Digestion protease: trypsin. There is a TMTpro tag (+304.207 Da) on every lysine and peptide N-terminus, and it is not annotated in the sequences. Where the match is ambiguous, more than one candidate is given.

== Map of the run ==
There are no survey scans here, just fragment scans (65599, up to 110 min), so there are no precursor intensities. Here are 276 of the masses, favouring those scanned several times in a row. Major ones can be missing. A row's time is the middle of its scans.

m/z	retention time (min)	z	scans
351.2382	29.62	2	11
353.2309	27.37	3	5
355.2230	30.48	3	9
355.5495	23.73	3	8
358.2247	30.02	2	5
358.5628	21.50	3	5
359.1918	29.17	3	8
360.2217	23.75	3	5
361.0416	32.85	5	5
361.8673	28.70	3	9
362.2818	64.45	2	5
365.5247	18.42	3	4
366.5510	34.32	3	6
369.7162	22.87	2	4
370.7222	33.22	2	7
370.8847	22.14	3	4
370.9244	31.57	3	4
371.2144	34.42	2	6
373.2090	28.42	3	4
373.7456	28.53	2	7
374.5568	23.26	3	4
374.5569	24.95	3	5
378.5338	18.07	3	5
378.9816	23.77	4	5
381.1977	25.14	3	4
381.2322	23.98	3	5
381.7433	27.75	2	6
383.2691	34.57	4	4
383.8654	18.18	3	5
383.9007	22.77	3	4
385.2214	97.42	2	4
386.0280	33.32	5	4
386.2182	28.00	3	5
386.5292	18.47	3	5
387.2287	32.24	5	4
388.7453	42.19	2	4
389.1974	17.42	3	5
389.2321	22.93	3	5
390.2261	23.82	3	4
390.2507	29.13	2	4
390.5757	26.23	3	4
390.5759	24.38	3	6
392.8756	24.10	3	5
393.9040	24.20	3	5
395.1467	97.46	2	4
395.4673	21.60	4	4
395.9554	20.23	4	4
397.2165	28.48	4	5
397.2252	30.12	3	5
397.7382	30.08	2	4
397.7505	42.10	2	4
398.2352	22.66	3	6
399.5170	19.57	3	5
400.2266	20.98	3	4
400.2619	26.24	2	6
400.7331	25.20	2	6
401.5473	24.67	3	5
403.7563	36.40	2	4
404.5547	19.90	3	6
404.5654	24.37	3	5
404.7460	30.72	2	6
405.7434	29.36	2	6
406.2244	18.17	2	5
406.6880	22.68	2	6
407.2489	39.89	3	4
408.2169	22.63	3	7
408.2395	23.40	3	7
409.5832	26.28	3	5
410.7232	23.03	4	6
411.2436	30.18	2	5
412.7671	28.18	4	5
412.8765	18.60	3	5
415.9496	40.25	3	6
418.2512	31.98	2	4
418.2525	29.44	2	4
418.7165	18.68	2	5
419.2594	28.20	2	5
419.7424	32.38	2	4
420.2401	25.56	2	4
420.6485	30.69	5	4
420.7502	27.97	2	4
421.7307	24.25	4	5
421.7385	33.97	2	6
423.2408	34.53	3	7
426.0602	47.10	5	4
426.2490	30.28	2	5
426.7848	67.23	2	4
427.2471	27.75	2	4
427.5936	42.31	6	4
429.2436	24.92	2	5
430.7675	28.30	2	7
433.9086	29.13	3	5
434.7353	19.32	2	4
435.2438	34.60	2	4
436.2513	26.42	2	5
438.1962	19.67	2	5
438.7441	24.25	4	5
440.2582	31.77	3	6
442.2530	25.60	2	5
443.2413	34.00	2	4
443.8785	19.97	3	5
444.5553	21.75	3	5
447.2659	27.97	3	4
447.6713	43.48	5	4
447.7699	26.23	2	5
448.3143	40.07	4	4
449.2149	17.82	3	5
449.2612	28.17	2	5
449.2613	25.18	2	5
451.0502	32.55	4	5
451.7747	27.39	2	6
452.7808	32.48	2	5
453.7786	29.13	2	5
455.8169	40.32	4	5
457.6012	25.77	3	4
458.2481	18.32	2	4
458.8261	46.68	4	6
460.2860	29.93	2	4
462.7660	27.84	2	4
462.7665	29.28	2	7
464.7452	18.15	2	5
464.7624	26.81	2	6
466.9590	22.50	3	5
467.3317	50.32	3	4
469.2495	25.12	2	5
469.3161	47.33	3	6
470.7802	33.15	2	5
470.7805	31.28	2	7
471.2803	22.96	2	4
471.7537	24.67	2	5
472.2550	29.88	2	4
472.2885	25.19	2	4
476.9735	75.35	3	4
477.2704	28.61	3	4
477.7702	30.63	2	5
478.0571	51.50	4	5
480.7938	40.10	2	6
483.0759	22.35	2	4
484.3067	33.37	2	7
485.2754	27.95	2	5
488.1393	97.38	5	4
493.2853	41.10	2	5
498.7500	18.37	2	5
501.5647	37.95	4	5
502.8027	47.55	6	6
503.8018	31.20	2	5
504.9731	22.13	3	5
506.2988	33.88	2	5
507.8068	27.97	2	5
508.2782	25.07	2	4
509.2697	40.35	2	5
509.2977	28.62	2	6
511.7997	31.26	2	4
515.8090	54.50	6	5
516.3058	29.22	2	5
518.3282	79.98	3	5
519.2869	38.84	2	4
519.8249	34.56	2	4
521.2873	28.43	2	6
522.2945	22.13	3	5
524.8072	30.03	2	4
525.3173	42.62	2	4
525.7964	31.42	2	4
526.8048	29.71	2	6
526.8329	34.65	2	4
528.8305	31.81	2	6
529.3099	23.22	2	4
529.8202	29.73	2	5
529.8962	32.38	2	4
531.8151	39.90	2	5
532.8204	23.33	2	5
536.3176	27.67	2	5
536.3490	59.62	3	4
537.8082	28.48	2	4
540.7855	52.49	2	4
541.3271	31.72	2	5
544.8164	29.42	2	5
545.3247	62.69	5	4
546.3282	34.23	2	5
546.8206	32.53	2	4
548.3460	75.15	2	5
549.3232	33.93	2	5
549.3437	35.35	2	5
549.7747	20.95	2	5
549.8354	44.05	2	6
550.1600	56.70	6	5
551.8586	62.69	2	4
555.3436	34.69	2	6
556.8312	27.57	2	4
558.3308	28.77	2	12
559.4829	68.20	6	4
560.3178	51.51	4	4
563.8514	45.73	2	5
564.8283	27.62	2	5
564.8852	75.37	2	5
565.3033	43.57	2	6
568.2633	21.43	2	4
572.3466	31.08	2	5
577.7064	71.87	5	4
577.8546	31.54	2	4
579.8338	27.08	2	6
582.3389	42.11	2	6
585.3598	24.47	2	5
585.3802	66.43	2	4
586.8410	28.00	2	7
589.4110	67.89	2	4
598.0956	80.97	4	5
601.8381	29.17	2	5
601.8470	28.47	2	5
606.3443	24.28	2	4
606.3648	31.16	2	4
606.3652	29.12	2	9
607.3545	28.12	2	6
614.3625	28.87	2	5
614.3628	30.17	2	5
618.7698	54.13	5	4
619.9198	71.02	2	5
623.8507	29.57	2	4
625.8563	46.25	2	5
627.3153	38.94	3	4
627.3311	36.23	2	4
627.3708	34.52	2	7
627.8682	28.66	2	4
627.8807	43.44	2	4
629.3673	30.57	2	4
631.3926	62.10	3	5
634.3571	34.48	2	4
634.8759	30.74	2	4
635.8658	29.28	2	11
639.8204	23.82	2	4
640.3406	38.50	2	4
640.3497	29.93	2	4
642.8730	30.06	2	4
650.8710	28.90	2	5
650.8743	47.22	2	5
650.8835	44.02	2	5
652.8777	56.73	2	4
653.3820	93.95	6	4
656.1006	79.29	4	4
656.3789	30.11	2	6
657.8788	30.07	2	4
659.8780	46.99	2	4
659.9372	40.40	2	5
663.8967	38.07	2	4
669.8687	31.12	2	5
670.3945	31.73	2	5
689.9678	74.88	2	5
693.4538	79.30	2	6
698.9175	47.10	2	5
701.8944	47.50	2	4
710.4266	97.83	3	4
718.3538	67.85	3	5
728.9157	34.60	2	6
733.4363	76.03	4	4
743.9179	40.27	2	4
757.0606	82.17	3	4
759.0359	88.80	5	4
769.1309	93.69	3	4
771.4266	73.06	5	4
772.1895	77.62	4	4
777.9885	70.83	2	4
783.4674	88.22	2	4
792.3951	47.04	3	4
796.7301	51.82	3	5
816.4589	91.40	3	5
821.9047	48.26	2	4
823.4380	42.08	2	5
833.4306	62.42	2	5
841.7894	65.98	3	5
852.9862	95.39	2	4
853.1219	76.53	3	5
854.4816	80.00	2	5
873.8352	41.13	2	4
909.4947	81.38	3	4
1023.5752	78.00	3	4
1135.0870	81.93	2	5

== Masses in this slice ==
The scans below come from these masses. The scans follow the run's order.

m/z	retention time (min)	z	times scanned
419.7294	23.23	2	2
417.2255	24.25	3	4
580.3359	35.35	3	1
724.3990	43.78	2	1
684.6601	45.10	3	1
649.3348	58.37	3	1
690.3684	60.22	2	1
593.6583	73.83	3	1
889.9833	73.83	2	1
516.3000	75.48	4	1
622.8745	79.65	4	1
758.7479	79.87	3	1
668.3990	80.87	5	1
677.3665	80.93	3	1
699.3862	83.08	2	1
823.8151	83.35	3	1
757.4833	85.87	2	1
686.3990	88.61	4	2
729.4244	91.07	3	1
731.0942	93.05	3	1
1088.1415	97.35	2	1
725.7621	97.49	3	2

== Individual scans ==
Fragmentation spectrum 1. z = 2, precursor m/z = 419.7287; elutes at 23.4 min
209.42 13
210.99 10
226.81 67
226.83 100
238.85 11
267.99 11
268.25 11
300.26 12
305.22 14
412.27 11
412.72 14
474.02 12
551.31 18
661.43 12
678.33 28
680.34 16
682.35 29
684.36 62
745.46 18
Fragment ions: no assignments
Top hit: unknown

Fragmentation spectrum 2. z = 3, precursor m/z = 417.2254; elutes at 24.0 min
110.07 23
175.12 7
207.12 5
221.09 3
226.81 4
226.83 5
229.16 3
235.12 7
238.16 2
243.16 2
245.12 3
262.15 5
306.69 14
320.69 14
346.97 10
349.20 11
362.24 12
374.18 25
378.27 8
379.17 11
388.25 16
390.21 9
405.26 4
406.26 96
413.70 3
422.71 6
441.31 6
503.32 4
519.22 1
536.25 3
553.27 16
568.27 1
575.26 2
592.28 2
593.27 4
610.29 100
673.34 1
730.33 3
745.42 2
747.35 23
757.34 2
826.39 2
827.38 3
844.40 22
Fragment ions: y1 +R = 175.12, y2 +S = 262.15, y3 +Q = 390.21, y4 +Y = 553.27, y5 +G = 610.29, y6 +H = 747.35, y6(2+) = 374.18, y7 +P = 844.40, y7(2+) = 422.71, b1 +T = 406.26, b2 +P = 503.32, b3(2+) +H = 320.69, b4(2+) +G = 349.20, y2-NH3 = 245.12, y5-H2O = 592.28, y5-NH3 = 593.27, y6-NH3 = 730.33, y7-H2O = 826.39, y7-NH3 = 827.38, y7-H2O(2+) = 413.70, a1 = 378.27, PH-CO internal = 207.12, GY internal = 221.09, PH internal = 235.12, imm(H) = 110.07
Top hit: TPHGYQSR, high

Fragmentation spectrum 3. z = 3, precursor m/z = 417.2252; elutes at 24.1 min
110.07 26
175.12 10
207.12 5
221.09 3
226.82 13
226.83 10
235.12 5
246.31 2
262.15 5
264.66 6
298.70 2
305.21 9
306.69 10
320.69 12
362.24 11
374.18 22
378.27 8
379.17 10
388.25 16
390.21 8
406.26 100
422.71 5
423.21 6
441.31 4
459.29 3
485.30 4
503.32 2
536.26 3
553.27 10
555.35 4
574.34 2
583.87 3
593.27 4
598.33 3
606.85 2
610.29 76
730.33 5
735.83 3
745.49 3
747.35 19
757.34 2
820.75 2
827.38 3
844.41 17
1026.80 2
Same precursor as scan 2 and at about the same time. The peaks in common include that scan's y2, y3, y4, y5, y6, y6(2+), y7 and y7(2+).
Fragment ions: y1 +R = 175.12, y2 +S = 262.15, y3 +Q = 390.21, y4 +Y = 553.27, y5 +G = 610.29, y6 +H = 747.35, y6(2+) = 374.18, y7 +P = 844.41, y7(2+) = 422.71, b1 +T = 406.26, b2 +P = 503.32, b3(2+) +H = 320.69, y5-NH3 = 593.27, y6-NH3 = 730.33, y7-NH3 = 827.38, b2-H2O = 485.30, a1 = 378.27, PH-CO internal = 207.12, GY internal = 221.09, PH internal = 235.12, imm(H) = 110.07, intact tag = 305.21
Top hit: TPHGYQSR, high

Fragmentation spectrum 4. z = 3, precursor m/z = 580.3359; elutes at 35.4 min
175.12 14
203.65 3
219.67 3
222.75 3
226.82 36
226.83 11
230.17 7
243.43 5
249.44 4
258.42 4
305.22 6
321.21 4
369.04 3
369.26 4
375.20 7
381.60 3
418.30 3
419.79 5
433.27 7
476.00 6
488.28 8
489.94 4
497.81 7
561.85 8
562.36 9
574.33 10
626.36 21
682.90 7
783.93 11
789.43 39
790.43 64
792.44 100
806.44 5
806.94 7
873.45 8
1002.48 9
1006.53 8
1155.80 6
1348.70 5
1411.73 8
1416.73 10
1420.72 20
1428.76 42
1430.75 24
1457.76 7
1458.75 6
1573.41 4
Fragment ions: y1 +R = 175.12, y3 +AE = 375.20, y4 +I = 488.28, y7 +QQE = 873.45, y8 +E = 1002.48, b1(2+) +K = 369.26, b3(2+) +EQ = 497.81, b4(2+) +Q = 561.85, b5(2+) +E = 626.36, b6(2+) +I = 682.90, p-H2O(3+) = 574.33, intact tag = 305.22
Top hit: KEQQEIAER, high

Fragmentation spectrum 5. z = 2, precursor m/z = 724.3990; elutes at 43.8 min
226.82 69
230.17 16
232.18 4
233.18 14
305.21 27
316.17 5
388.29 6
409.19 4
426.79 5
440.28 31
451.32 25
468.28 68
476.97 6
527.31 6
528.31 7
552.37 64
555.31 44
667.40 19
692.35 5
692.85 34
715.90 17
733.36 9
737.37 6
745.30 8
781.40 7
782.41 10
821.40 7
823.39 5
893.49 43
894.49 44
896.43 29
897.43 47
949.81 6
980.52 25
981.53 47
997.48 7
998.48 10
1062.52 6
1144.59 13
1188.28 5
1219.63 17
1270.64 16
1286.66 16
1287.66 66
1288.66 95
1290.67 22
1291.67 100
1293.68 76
Fragment ions: y1 +K = 451.32, y2 +T = 552.37, y3 +D = 667.40, y5 +PE = 893.49, y6 +S = 980.52, b1 +Y = 468.28, b2 +S = 555.31, b4 +PE = 781.40, b5 +D = 896.43, b6 +T = 997.48, a1 = 440.28, a2 = 527.31, intact tag = 305.21, y5 13C = 894.49
Top hit: YSPEDTK, high

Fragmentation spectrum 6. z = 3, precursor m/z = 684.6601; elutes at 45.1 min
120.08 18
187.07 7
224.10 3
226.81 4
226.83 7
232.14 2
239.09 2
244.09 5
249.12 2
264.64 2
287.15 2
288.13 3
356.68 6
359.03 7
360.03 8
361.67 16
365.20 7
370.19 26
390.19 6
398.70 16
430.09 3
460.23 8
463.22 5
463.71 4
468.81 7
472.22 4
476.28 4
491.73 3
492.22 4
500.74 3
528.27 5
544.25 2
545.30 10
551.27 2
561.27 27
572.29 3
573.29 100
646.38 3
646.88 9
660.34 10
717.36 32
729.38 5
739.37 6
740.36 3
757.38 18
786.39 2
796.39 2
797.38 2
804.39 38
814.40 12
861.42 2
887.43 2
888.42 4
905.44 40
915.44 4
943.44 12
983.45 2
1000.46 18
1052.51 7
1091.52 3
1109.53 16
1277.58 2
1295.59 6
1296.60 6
Fragment ions: y2 +GR = 232.14, y4 +NN = 460.23, y5 +T = 561.27, y6 +V = 660.34, y7 +G = 717.36, y8 +S = 804.39, y9 +T = 905.44, y10 +F = 1052.51, y11 +G = 1109.53, y13 +GE = 1295.59, b2 +NG = 476.28, b3 +N(-17.03) = 573.29, b5 +PS = 757.38, b6 +G = 814.40, b7 +E = 943.44, b8 +G = 1000.46, y5-NH3 = 544.25, y8-H2O = 786.39, y9-H2O = 887.43, y9-NH3 = 888.42, y11-H2O = 1091.52, y13-H2O = 1277.58, b5-H2O = 739.37, b6-H2O = 796.39, b6-NH3 = 797.38, a3 = 545.30, a5 = 729.38, a7 = 915.44, GE internal = 187.07, GEG internal = 244.09, FT internal = 249.12, imm(F) = 120.08, y13 13C = 1296.60
Top hit: NGN(-17.03)PSGEGFTSGVTNNGR, medium

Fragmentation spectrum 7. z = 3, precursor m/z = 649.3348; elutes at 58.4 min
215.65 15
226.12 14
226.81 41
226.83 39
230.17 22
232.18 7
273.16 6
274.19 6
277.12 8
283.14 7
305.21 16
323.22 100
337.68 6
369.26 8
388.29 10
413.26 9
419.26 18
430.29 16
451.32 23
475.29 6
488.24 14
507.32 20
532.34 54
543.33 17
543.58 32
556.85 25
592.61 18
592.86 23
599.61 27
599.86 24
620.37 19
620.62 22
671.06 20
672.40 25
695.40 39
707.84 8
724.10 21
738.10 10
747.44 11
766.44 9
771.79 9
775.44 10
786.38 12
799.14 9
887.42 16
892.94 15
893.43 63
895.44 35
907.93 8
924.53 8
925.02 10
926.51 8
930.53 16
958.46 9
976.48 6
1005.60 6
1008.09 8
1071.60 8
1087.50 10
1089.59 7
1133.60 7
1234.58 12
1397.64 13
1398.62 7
Fragment ions: y2 +VR = 274.19, y3 +R = 430.29, y3(2+) = 215.65, y4(2+) +D = 273.16, y5(2+) +E = 337.68, y8(2+) +ATE = 488.24, y11(2+) +YFE = 707.84, b1 +N = 419.26, b2 +I = 532.34, b3 +Y = 695.40, y3-NH3 = 413.26, y6-NH3 = 786.38, y7-NH3 = 887.42, y8-NH3 = 958.46, y9-NH3 = 1087.50, y10-NH3 = 1234.58, y11-NH3 = 1397.64, intact tag = 305.21
Top hit: NIYFEATEEDRVR, high

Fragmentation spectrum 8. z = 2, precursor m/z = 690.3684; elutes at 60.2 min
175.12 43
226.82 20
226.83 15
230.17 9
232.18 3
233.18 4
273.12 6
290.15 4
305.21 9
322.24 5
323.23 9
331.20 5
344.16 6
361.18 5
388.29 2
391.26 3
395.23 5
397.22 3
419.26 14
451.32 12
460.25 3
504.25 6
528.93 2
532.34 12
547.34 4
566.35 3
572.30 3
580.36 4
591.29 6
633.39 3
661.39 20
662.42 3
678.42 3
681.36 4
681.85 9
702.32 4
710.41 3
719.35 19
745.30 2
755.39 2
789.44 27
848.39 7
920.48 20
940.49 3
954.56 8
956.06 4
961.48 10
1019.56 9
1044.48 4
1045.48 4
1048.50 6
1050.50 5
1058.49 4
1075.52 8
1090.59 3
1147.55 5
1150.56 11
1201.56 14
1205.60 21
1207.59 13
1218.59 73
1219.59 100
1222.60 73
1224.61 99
Fragment ions: y1 +R = 175.12, y2 +D = 290.15, y3 +A = 361.18, y4 +V = 460.25, y5 +M = 591.29, y6 +Q = 719.35, y7 +E = 848.39, y8 +L = 961.48, b1 +N = 419.26, b2 +L = 532.34, b3 +E = 661.39, b4 +Q = 789.44, b5 +M = 920.48, b6 +V = 1019.56, b7 +A = 1090.59, b8 +D = 1205.60, y2-NH3 = 273.12, y3-NH3 = 344.16, y6-NH3 = 702.32, a1 = 391.26, a3 = 633.39, p-H2O(2+) = 681.36, p-NH3(2+) = 681.85, intact tag = 305.21
Top hit: NLEQMVADR, high

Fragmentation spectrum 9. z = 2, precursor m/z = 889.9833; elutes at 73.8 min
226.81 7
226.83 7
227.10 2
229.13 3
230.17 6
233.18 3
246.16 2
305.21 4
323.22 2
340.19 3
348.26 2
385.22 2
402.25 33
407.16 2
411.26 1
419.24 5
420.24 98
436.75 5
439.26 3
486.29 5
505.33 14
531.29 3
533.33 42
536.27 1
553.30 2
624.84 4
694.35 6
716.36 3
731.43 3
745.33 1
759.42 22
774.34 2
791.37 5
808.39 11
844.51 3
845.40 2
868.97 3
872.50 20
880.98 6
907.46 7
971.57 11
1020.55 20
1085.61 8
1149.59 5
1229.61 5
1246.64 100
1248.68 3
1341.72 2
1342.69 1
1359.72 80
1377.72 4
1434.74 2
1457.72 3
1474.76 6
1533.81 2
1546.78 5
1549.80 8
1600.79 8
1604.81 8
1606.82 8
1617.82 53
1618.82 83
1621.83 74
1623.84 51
Fragment ions: y2 +AR = 246.16, y4 +GV = 402.25, y5 +E = 531.29, y6 +Y = 694.35, y7 +N = 808.39, y8 +V = 907.46, y9 +L = 1020.55, y10 +E = 1149.59, y11 +P = 1246.64, y12 +I = 1359.72, b1 +D = 420.24, b2 +I = 533.33, b4 +PE = 759.42, b5 +L = 872.50, b6 +V = 971.57, b7 +N = 1085.61, b8 +Y = 1248.68, b9 +E = 1377.72, b10 +G = 1434.74, b11 +V = 1533.81, y2-NH3 = 229.13, y4-NH3 = 385.22, y7-NH3 = 791.37, y11-NH3 = 1229.61, y12-H2O = 1341.72, y12-NH3 = 1342.69, a2 = 505.33, a4 = 731.43, a5 = 844.51, p-H2O(2+) = 880.98, PE internal = 227.10, IPE internal = 340.19, NYE internal = 407.16, PELV internal = 439.26, PELVN internal = 553.30, PELVNY internal = 716.36, intact tag = 305.21
Top hit: DIPELVNYEGVAR, high

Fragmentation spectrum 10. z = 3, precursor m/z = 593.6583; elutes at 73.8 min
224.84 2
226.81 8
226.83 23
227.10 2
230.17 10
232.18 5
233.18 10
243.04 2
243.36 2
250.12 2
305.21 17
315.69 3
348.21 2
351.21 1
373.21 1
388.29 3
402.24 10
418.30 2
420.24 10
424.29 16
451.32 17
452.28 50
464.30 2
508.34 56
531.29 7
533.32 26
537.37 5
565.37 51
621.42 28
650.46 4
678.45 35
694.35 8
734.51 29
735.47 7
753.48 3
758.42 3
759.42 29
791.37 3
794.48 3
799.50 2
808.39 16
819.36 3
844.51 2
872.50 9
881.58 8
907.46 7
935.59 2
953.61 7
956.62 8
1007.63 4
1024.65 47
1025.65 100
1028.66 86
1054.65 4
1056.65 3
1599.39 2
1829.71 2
The same neutral mass as scan 9, at another charge and at about the same time. The peaks in common include that scan's b2, b4, b5, y4, y5, y6, y7 and y8.
Fragment ions: y4 = 402.24, y5 +E = 531.29, y6 +Y = 694.35, y7 +N = 808.39, y8 +V = 907.46, b1 +D = 420.24, b2 +I = 533.32, b4 +PE = 759.42, b5 +L = 872.50, y7-NH3 = 791.37, a5 = 844.51, intact tag = 305.21
Top hit: DIPELVNYEGVAR, high

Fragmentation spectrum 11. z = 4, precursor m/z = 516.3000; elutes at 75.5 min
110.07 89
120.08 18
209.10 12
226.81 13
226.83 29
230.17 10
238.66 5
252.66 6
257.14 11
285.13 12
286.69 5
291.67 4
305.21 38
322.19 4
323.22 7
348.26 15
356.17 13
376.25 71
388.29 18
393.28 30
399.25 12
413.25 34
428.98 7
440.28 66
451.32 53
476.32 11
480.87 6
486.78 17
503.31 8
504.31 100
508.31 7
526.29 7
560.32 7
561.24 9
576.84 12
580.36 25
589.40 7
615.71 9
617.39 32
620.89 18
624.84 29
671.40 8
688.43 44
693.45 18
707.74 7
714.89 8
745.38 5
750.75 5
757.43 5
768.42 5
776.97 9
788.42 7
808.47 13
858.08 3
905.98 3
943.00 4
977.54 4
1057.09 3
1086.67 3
Fragment ions: no assignments
Top hit: no reliable match

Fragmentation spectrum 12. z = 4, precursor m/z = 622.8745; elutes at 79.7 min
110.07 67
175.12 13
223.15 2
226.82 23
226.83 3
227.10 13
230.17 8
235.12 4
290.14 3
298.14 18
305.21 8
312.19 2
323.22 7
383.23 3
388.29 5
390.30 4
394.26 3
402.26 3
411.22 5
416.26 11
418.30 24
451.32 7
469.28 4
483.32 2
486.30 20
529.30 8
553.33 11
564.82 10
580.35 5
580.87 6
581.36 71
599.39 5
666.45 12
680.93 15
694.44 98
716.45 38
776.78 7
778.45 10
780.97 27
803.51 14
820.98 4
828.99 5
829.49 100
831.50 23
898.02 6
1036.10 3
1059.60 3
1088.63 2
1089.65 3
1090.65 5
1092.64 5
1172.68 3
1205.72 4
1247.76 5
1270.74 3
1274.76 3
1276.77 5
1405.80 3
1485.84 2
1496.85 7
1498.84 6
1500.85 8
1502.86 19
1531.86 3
Fragment ions: y1 +R = 175.12, y4 +PTL = 486.30, y5 +L = 599.39, y7(2+) +EK = 580.87, y8 +S = 1247.76, y9(2+) +L = 680.93, y10(2+) +A = 716.45, y11(2+) +E = 780.97, y12(2+) +P = 829.49, y12(3+) = 553.33, y13(2+) +H = 898.02, y15(2+) +YL = 1036.10, b1 +L = 418.30, b2 +Y = 581.36, b3 +L = 694.44, b4 +H = 831.50, b4(2+) = 416.26, b6(2+) +PE = 529.30, b7(2+) +A = 564.82, y4-NH3 = 469.28, y12-NH3(2+) = 820.98, a1 = 390.30, a3 = 666.45, a4 = 803.51, PE internal = 227.10, HP internal = 235.12, PEA internal = 298.14, LPT internal = 312.19, PEAL internal = 411.22, imm(H) = 110.07, intact tag = 305.21
Top hit: LYLHPEALSEKLPTLR, high

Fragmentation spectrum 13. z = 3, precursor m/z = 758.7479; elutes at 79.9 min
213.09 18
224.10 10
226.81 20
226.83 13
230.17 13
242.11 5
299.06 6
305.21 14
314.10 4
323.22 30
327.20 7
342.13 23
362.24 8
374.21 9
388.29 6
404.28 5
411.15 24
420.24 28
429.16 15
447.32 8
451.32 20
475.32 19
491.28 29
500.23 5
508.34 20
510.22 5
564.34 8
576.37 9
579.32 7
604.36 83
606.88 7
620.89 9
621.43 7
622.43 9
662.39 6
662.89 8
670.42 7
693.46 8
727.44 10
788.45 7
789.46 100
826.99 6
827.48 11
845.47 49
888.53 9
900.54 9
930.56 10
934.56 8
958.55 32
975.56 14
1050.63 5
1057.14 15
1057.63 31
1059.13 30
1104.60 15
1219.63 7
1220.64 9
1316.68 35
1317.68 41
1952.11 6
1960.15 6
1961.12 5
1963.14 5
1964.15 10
Fragment ions: y4 = 579.32, y6 +PL = 789.46, y7 +V = 888.53, y8 +S = 975.56, y9 +E = 1104.60, y10 +D = 1219.63, y11 +P = 1316.68, b1 +N(+0.98) = 420.24, b2 +A = 491.28, b3 +I = 604.36, b5 +PS = 788.45, b6 +G = 845.47, b7 +I = 958.55, a3 = 576.37, a7 = 930.56, PD internal = 213.09, PSG-H2O internal = 224.10, PSG internal = 242.11, PDE internal = 342.13, PLY internal = 374.21, PDES internal = 429.16, intact tag = 305.21, y11 13C = 1317.68
Top hit: N(+0.98)AIPSGIPDESVPLYLQR, high

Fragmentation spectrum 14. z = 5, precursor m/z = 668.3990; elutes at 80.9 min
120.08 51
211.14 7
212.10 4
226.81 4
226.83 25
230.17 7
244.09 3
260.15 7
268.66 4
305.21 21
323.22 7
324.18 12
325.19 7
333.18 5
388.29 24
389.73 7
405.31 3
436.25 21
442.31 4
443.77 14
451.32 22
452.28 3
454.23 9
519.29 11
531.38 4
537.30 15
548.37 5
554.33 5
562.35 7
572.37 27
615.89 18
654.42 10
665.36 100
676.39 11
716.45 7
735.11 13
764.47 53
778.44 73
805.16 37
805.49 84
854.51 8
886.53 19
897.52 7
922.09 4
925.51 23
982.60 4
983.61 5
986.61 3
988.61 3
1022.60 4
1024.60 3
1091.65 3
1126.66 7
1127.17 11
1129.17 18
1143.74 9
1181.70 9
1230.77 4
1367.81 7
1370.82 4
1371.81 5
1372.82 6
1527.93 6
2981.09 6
Fragment ions: y1 +K = 451.32, y2(2+) +K = 442.31, y4 +PY = 1143.74, y4(2+) = 572.37, y5 +S = 1230.77, y5(2+) = 615.89, y8 +PSL = 1527.93, y8(2+) = 764.47, y11(3+) +NEK = 735.11, y13(3+) +PL = 805.16, b1 +M = 436.25, b2 +T = 537.30, b3 +Q = 665.36, b4 +L = 778.44, b5 +F = 925.51, b2-H2O = 519.29, a5 = 897.52, PL internal = 211.14, NE internal = 244.09, PLN internal = 325.19, PLNE internal = 454.23, EK internal = 562.35, NEK internal = 676.39, PLNEK internal = 886.53, imm(F) = 120.08, intact tag = 305.21, y13(3+) 13C = 805.49
Top hit: MTQLFPLNEKPSLSPYKK, high

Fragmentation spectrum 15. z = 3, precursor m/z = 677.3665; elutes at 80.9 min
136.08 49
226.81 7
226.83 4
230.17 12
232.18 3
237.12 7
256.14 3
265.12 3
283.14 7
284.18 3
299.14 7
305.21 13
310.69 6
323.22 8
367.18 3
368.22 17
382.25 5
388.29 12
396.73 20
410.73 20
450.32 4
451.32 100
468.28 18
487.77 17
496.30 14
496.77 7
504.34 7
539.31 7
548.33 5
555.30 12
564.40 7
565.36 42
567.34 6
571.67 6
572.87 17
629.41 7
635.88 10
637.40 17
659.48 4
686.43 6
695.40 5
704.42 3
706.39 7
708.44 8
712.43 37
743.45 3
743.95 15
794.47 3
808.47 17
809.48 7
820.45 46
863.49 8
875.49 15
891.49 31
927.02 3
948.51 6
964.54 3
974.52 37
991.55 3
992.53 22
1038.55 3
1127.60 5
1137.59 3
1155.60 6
Fragment ions: y1 +K = 451.32, y2 +N = 565.36, y3 +F = 712.43, y4 +Y = 875.49, y5 +Y = 1038.55, b1 +Y = 468.28, b2 +V = 567.34, b5 +D(-18.01)VG = 820.45, b6 +A = 891.49, b7 +T = 992.53, b8 +Y = 1155.60, y2-NH3 = 548.33, y3-NH3 = 695.40, b7-H2O = 974.52, b8-H2O = 1137.59, a6 = 863.49, a7 = 964.54, a8 = 1127.60, TY-CO internal = 237.12, TY internal = 265.12, imm(Y) = 136.08, intact tag = 305.21
Top hit: YVD(-18.01)VGATYYFNK, fairly high

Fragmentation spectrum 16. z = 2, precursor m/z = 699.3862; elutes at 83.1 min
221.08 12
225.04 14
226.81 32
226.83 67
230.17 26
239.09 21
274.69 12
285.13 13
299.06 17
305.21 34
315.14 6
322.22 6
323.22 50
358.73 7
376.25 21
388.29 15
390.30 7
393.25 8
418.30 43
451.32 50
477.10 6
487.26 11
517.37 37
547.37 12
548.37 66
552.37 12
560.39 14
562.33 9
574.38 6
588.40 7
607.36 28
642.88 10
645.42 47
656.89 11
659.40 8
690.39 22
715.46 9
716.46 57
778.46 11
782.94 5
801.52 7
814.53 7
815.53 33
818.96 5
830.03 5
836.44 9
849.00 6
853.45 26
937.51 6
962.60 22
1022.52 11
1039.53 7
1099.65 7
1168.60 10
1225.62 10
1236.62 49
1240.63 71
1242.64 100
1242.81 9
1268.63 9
Fragment ions: y6 = 836.44, y7 +W = 1022.52, b1 +A = 376.25, b2 +W = 562.33, b3 +Q = 690.39, b4 +Y = 853.45, b5 +W = 1039.53, intact tag = 305.21
Top hit: AWQYWLAR, medium

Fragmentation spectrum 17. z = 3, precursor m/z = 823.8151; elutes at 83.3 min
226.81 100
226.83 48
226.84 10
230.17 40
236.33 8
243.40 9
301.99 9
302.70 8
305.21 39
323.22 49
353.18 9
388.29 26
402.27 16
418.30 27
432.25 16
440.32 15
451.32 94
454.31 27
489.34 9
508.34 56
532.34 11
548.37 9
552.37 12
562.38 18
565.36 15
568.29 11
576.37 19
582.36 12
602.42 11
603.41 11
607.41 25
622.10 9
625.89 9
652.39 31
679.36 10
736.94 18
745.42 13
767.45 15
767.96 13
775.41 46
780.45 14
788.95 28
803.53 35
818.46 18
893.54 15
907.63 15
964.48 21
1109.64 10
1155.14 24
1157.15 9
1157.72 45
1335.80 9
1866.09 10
Fragment ions: y1 +K = 451.32, y2 +N = 565.36, y3 +S = 652.39, y4 +Q = 780.45, y5 +L = 893.54, b3 +KGL = 907.63, b3(2+) = 454.31, b5(2+) +PF = 576.37, b8(2+) +YFD = 788.95, intact tag = 305.21
Top hit: KGLPFYFDLQSNK, fairly high

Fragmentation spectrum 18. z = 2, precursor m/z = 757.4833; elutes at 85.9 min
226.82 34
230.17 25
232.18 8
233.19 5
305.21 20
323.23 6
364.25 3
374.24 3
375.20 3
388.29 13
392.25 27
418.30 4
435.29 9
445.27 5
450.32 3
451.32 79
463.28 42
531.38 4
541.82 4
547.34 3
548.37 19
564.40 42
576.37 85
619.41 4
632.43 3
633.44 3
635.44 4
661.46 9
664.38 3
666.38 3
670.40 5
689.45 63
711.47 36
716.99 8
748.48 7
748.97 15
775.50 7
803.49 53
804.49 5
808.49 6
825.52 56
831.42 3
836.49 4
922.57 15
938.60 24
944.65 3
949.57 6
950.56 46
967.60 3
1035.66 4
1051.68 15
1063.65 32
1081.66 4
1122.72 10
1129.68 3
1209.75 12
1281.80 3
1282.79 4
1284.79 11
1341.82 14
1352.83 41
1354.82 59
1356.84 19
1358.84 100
Fragment ions: y1 +K = 451.32, y2 +L = 564.40, y3 +F = 711.47, y4 +N = 825.52, y5 +I = 938.60, y6 +L = 1051.68, y7 +A = 1122.72, b1 +S = 392.25, b2 +A = 463.28, b3 +L = 576.37, b4 +I = 689.45, b5 +N = 803.49, b6 +F = 950.56, b7 +L = 1063.65, y4-NH3 = 808.49, b2-H2O = 445.27, a1 = 364.25, a2 = 435.29, a3 = 548.37, a4 = 661.46, a5 = 775.50, a6 = 922.57, a7 = 1035.66, p-H2O(2+) = 748.48, p-NH3(2+) = 748.97, INF internal = 375.20, intact tag = 305.21
Top hit: SALINFLK, high

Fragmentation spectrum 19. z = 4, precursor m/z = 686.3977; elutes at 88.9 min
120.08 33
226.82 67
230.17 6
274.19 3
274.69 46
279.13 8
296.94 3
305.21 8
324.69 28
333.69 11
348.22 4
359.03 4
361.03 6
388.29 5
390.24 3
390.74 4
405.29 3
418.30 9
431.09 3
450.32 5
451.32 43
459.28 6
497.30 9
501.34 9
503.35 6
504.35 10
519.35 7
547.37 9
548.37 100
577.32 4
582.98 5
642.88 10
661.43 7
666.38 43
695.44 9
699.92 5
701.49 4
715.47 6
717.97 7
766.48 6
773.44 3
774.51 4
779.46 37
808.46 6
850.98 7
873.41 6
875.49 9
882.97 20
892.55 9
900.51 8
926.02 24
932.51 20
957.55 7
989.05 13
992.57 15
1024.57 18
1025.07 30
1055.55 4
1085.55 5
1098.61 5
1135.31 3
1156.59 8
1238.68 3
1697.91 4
Fragment ions: y1 +K = 451.32, y2 +P = 548.37, y2(2+) = 274.69, y3 +F = 695.44, y3(2+) = 348.22, y4 +A = 766.48, y13(2+) = 875.49, y14(2+) +T = 926.02, b1 +L = 418.30, b2 +T = 519.35, b3 +M(+15.99) = 666.38, b4 +L = 779.46, b5 +L = 892.55, b13(2+) = 882.97, b14(2+) +V = 932.51, b15(2+) +I = 989.05, b16(2+) +A = 1024.57, b2-H2O = 501.34, b4-CH4SO = 715.47, imm(F) = 120.08, intact tag = 305.21, b16(2+) 13C = 1025.07
Top hit: LTM(+15.99)LLTGTDNIRDVIAFPK, high

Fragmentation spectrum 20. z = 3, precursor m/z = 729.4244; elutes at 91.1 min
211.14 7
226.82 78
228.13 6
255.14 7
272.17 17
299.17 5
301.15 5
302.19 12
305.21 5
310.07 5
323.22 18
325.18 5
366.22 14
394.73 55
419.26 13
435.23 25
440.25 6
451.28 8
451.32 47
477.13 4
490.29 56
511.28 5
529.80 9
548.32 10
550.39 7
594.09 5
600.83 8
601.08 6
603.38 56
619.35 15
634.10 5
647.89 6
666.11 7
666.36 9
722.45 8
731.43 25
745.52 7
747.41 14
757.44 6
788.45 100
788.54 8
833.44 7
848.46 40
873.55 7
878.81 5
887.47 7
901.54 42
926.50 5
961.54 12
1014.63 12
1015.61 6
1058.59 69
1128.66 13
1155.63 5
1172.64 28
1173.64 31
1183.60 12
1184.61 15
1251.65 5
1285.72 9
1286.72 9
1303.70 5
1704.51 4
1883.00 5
Fragment ions: y2 +PR = 272.17, y3 +Y = 435.23, y4 +I = 548.32, y5 +A = 619.35, y6 +Q = 747.41, y7 +T = 848.46, y8 +I = 961.54, y9 +P = 1058.59, y9(2+) = 529.80, y10 +N = 1172.64, y11 +L = 1285.72, b1 +N = 419.26, b2 +A = 490.29, b3 +L = 603.38, b4 +Q = 731.43, b5 +G = 788.45, b6 +L = 901.54, b7 +L = 1014.63, b8 +N = 1128.66, y2-NH3 = 255.14, a6 = 873.55, PI internal = 211.14, LN internal = 228.13, LQG internal = 299.17, TQA internal = 301.15, LNP internal = 325.18, PITQ internal = 440.25, PITQA internal = 511.28, intact tag = 305.21, y10 13C = 1173.64, y11 13C = 1286.72
Top hit: NALQGLLNPITQAIYPR, high

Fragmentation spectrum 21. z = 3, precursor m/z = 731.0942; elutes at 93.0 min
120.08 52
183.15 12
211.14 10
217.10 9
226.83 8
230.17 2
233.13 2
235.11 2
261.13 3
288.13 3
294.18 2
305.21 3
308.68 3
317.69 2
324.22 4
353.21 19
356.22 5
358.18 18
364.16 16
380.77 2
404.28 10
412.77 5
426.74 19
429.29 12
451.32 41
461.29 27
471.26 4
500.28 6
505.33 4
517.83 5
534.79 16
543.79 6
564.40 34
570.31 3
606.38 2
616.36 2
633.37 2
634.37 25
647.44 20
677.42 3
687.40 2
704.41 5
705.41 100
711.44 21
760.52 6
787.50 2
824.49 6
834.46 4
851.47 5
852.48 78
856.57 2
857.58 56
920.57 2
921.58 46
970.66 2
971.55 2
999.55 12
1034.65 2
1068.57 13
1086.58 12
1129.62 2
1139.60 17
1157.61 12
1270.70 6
Fragment ions: y1 +K = 451.32, y2 +L = 564.40, y3 +M(+15.99) = 711.44, y3(2+) = 356.22, y4(2+) +L = 412.77, y5 +P = 921.58, y5(2+) = 461.29, y6 +L = 1034.65, y6(2+) = 517.83, b1 +V = 404.28, b2 +T = 505.33, b3 +E = 634.37, b4 +A = 705.41, b5 +F = 852.48, b6 +F = 999.55, b7 +S = 1086.58, b8 +A = 1157.61, b9 +L = 1270.70, y3-CH4SO = 647.44, y3-CH4SO(2+) = 324.22, y4-CH4SO = 760.52, y4-CH4SO(2+) = 380.77, y5-CH4SO = 857.58, y5-CH4SO(2+) = 429.29, y6-CH4SO = 970.66, b3-H2O = 616.36, b4-H2O = 687.40, b5-H2O = 834.46, b7-H2O = 1068.57, b8-H2O = 1139.60, a3 = 606.38, a4 = 677.42, a6 = 971.55, a8 = 1129.62, LP-CO internal = 183.15, LP internal = 211.14, FS-H2O internal = 217.10, LM(+15.99)-CO internal = 233.13, FS internal = 235.11, LM(+15.99) internal = 261.13, PLM(+15.99) internal = 358.18, LPLM(+15.99) internal = 471.26, imm(F) = 120.08, intact tag = 305.21
Top hit: VTEAFFSALPLM(+15.99)LK, high

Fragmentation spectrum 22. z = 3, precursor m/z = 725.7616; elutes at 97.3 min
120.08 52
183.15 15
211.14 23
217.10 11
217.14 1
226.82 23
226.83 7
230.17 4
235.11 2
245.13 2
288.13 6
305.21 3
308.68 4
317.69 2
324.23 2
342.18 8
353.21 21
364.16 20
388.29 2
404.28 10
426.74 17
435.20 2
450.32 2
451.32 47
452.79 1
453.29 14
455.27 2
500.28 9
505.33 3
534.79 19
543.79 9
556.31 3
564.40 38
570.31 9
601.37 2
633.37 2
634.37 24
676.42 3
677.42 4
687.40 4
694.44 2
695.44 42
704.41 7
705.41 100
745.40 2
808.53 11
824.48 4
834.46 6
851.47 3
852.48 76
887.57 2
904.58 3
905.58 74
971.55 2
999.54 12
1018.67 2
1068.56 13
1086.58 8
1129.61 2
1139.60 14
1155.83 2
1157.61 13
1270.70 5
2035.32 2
Relative to scan 21, the neutral mass is about 16.00 Da lighter. Shared peaks include scan 21's b4, b5, b6, b7, b8, b9, y1 and y2. Moved by the same mass, divided by the ion's charge: scan 21's y3 to 695.44, y5 to 905.58, y5(2+) to 453.29, y6 to 1018.67.
Fragment ions: y1 +K = 451.32, y2 +L = 564.40, y3 +M = 695.44, y4 +L = 808.53, y5 +P = 905.58, y5(2+) = 453.29, y6 +L = 1018.67, b1 +V = 404.28, b2 +T = 505.33, b3 +E = 634.37, b4 +A = 705.41, b5 +F = 852.48, b6 +F = 999.54, b7 +S = 1086.58, b8 +A = 1157.61, b9 +L = 1270.70, b4-H2O = 687.40, b5-H2O = 834.46, b7-H2O = 1068.56, b8-H2O = 1139.60, a5 = 824.48, a6 = 971.55, LP-CO internal = 183.15, LP internal = 211.14, FS-H2O internal = 217.10, LM-CO internal = 217.14, FS internal = 235.11, LM internal = 245.13, LPL internal = 324.23, PLM internal = 342.18, LPLM internal = 455.27, imm(F) = 120.08, intact tag = 305.21
Top hit: VTEAFFSALPLMLK, high

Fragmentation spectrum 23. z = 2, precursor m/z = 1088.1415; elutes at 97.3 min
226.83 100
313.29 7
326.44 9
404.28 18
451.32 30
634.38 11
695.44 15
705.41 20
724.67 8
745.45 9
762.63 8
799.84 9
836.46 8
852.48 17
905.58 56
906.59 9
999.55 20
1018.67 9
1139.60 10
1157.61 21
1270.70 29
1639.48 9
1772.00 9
Same neutral mass as scan 22, in a different charge state and at about the same time. Recurring here: that scan's b5, b6, b8, b9, y1, y3, y5 and y6.
Fragment ions: y1 +K = 451.32, y3 +ML = 695.44, y5 +PL = 905.58, y6 +L = 1018.67, y13 = 1772.00, b1 +V = 404.28, b3 +TE = 634.38, b4 +A = 705.41, b5 +F = 852.48, b6 +F = 999.55, b8 +SA = 1157.61, b9 +L = 1270.70, b8-H2O = 1139.60
Top hit: VTEAFFSALPLMLK, high

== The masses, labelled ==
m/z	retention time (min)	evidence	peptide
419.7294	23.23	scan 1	no label
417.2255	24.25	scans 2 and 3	TPHGYQSR
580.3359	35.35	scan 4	KEQQEIAER
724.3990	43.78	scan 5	YSPEDTK
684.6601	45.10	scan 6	NGN(-17.03)PSGEGFTSGVTNNGR (uncertain)
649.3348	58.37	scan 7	NIYFEATEEDRVR
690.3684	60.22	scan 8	NLEQMVADR
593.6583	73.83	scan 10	DIPELVNYEGVAR
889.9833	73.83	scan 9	DIPELVNYEGVAR
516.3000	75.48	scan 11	no label
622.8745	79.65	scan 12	LYLHPEALSEKLPTLR
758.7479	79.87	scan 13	N(+0.98)AIPSGIPDESVPLYLQR
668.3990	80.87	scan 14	MTQLFPLNEKPSLSPYKK
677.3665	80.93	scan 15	YVD(-18.01)VGATYYFNK
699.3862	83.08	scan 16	AWQYWLAR (uncertain)
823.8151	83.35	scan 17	KGLPFYFDLQSNK
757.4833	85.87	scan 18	SALINFLK
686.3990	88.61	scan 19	LTM(+15.99)LLTGTDNIRDVIAFPK
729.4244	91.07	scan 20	NALQGLLNPITQAIYPR
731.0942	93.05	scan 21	VTEAFFSALPLM(+15.99)LK
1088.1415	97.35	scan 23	VTEAFFSALPLMLK
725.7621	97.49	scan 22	VTEAFFSALPLMLK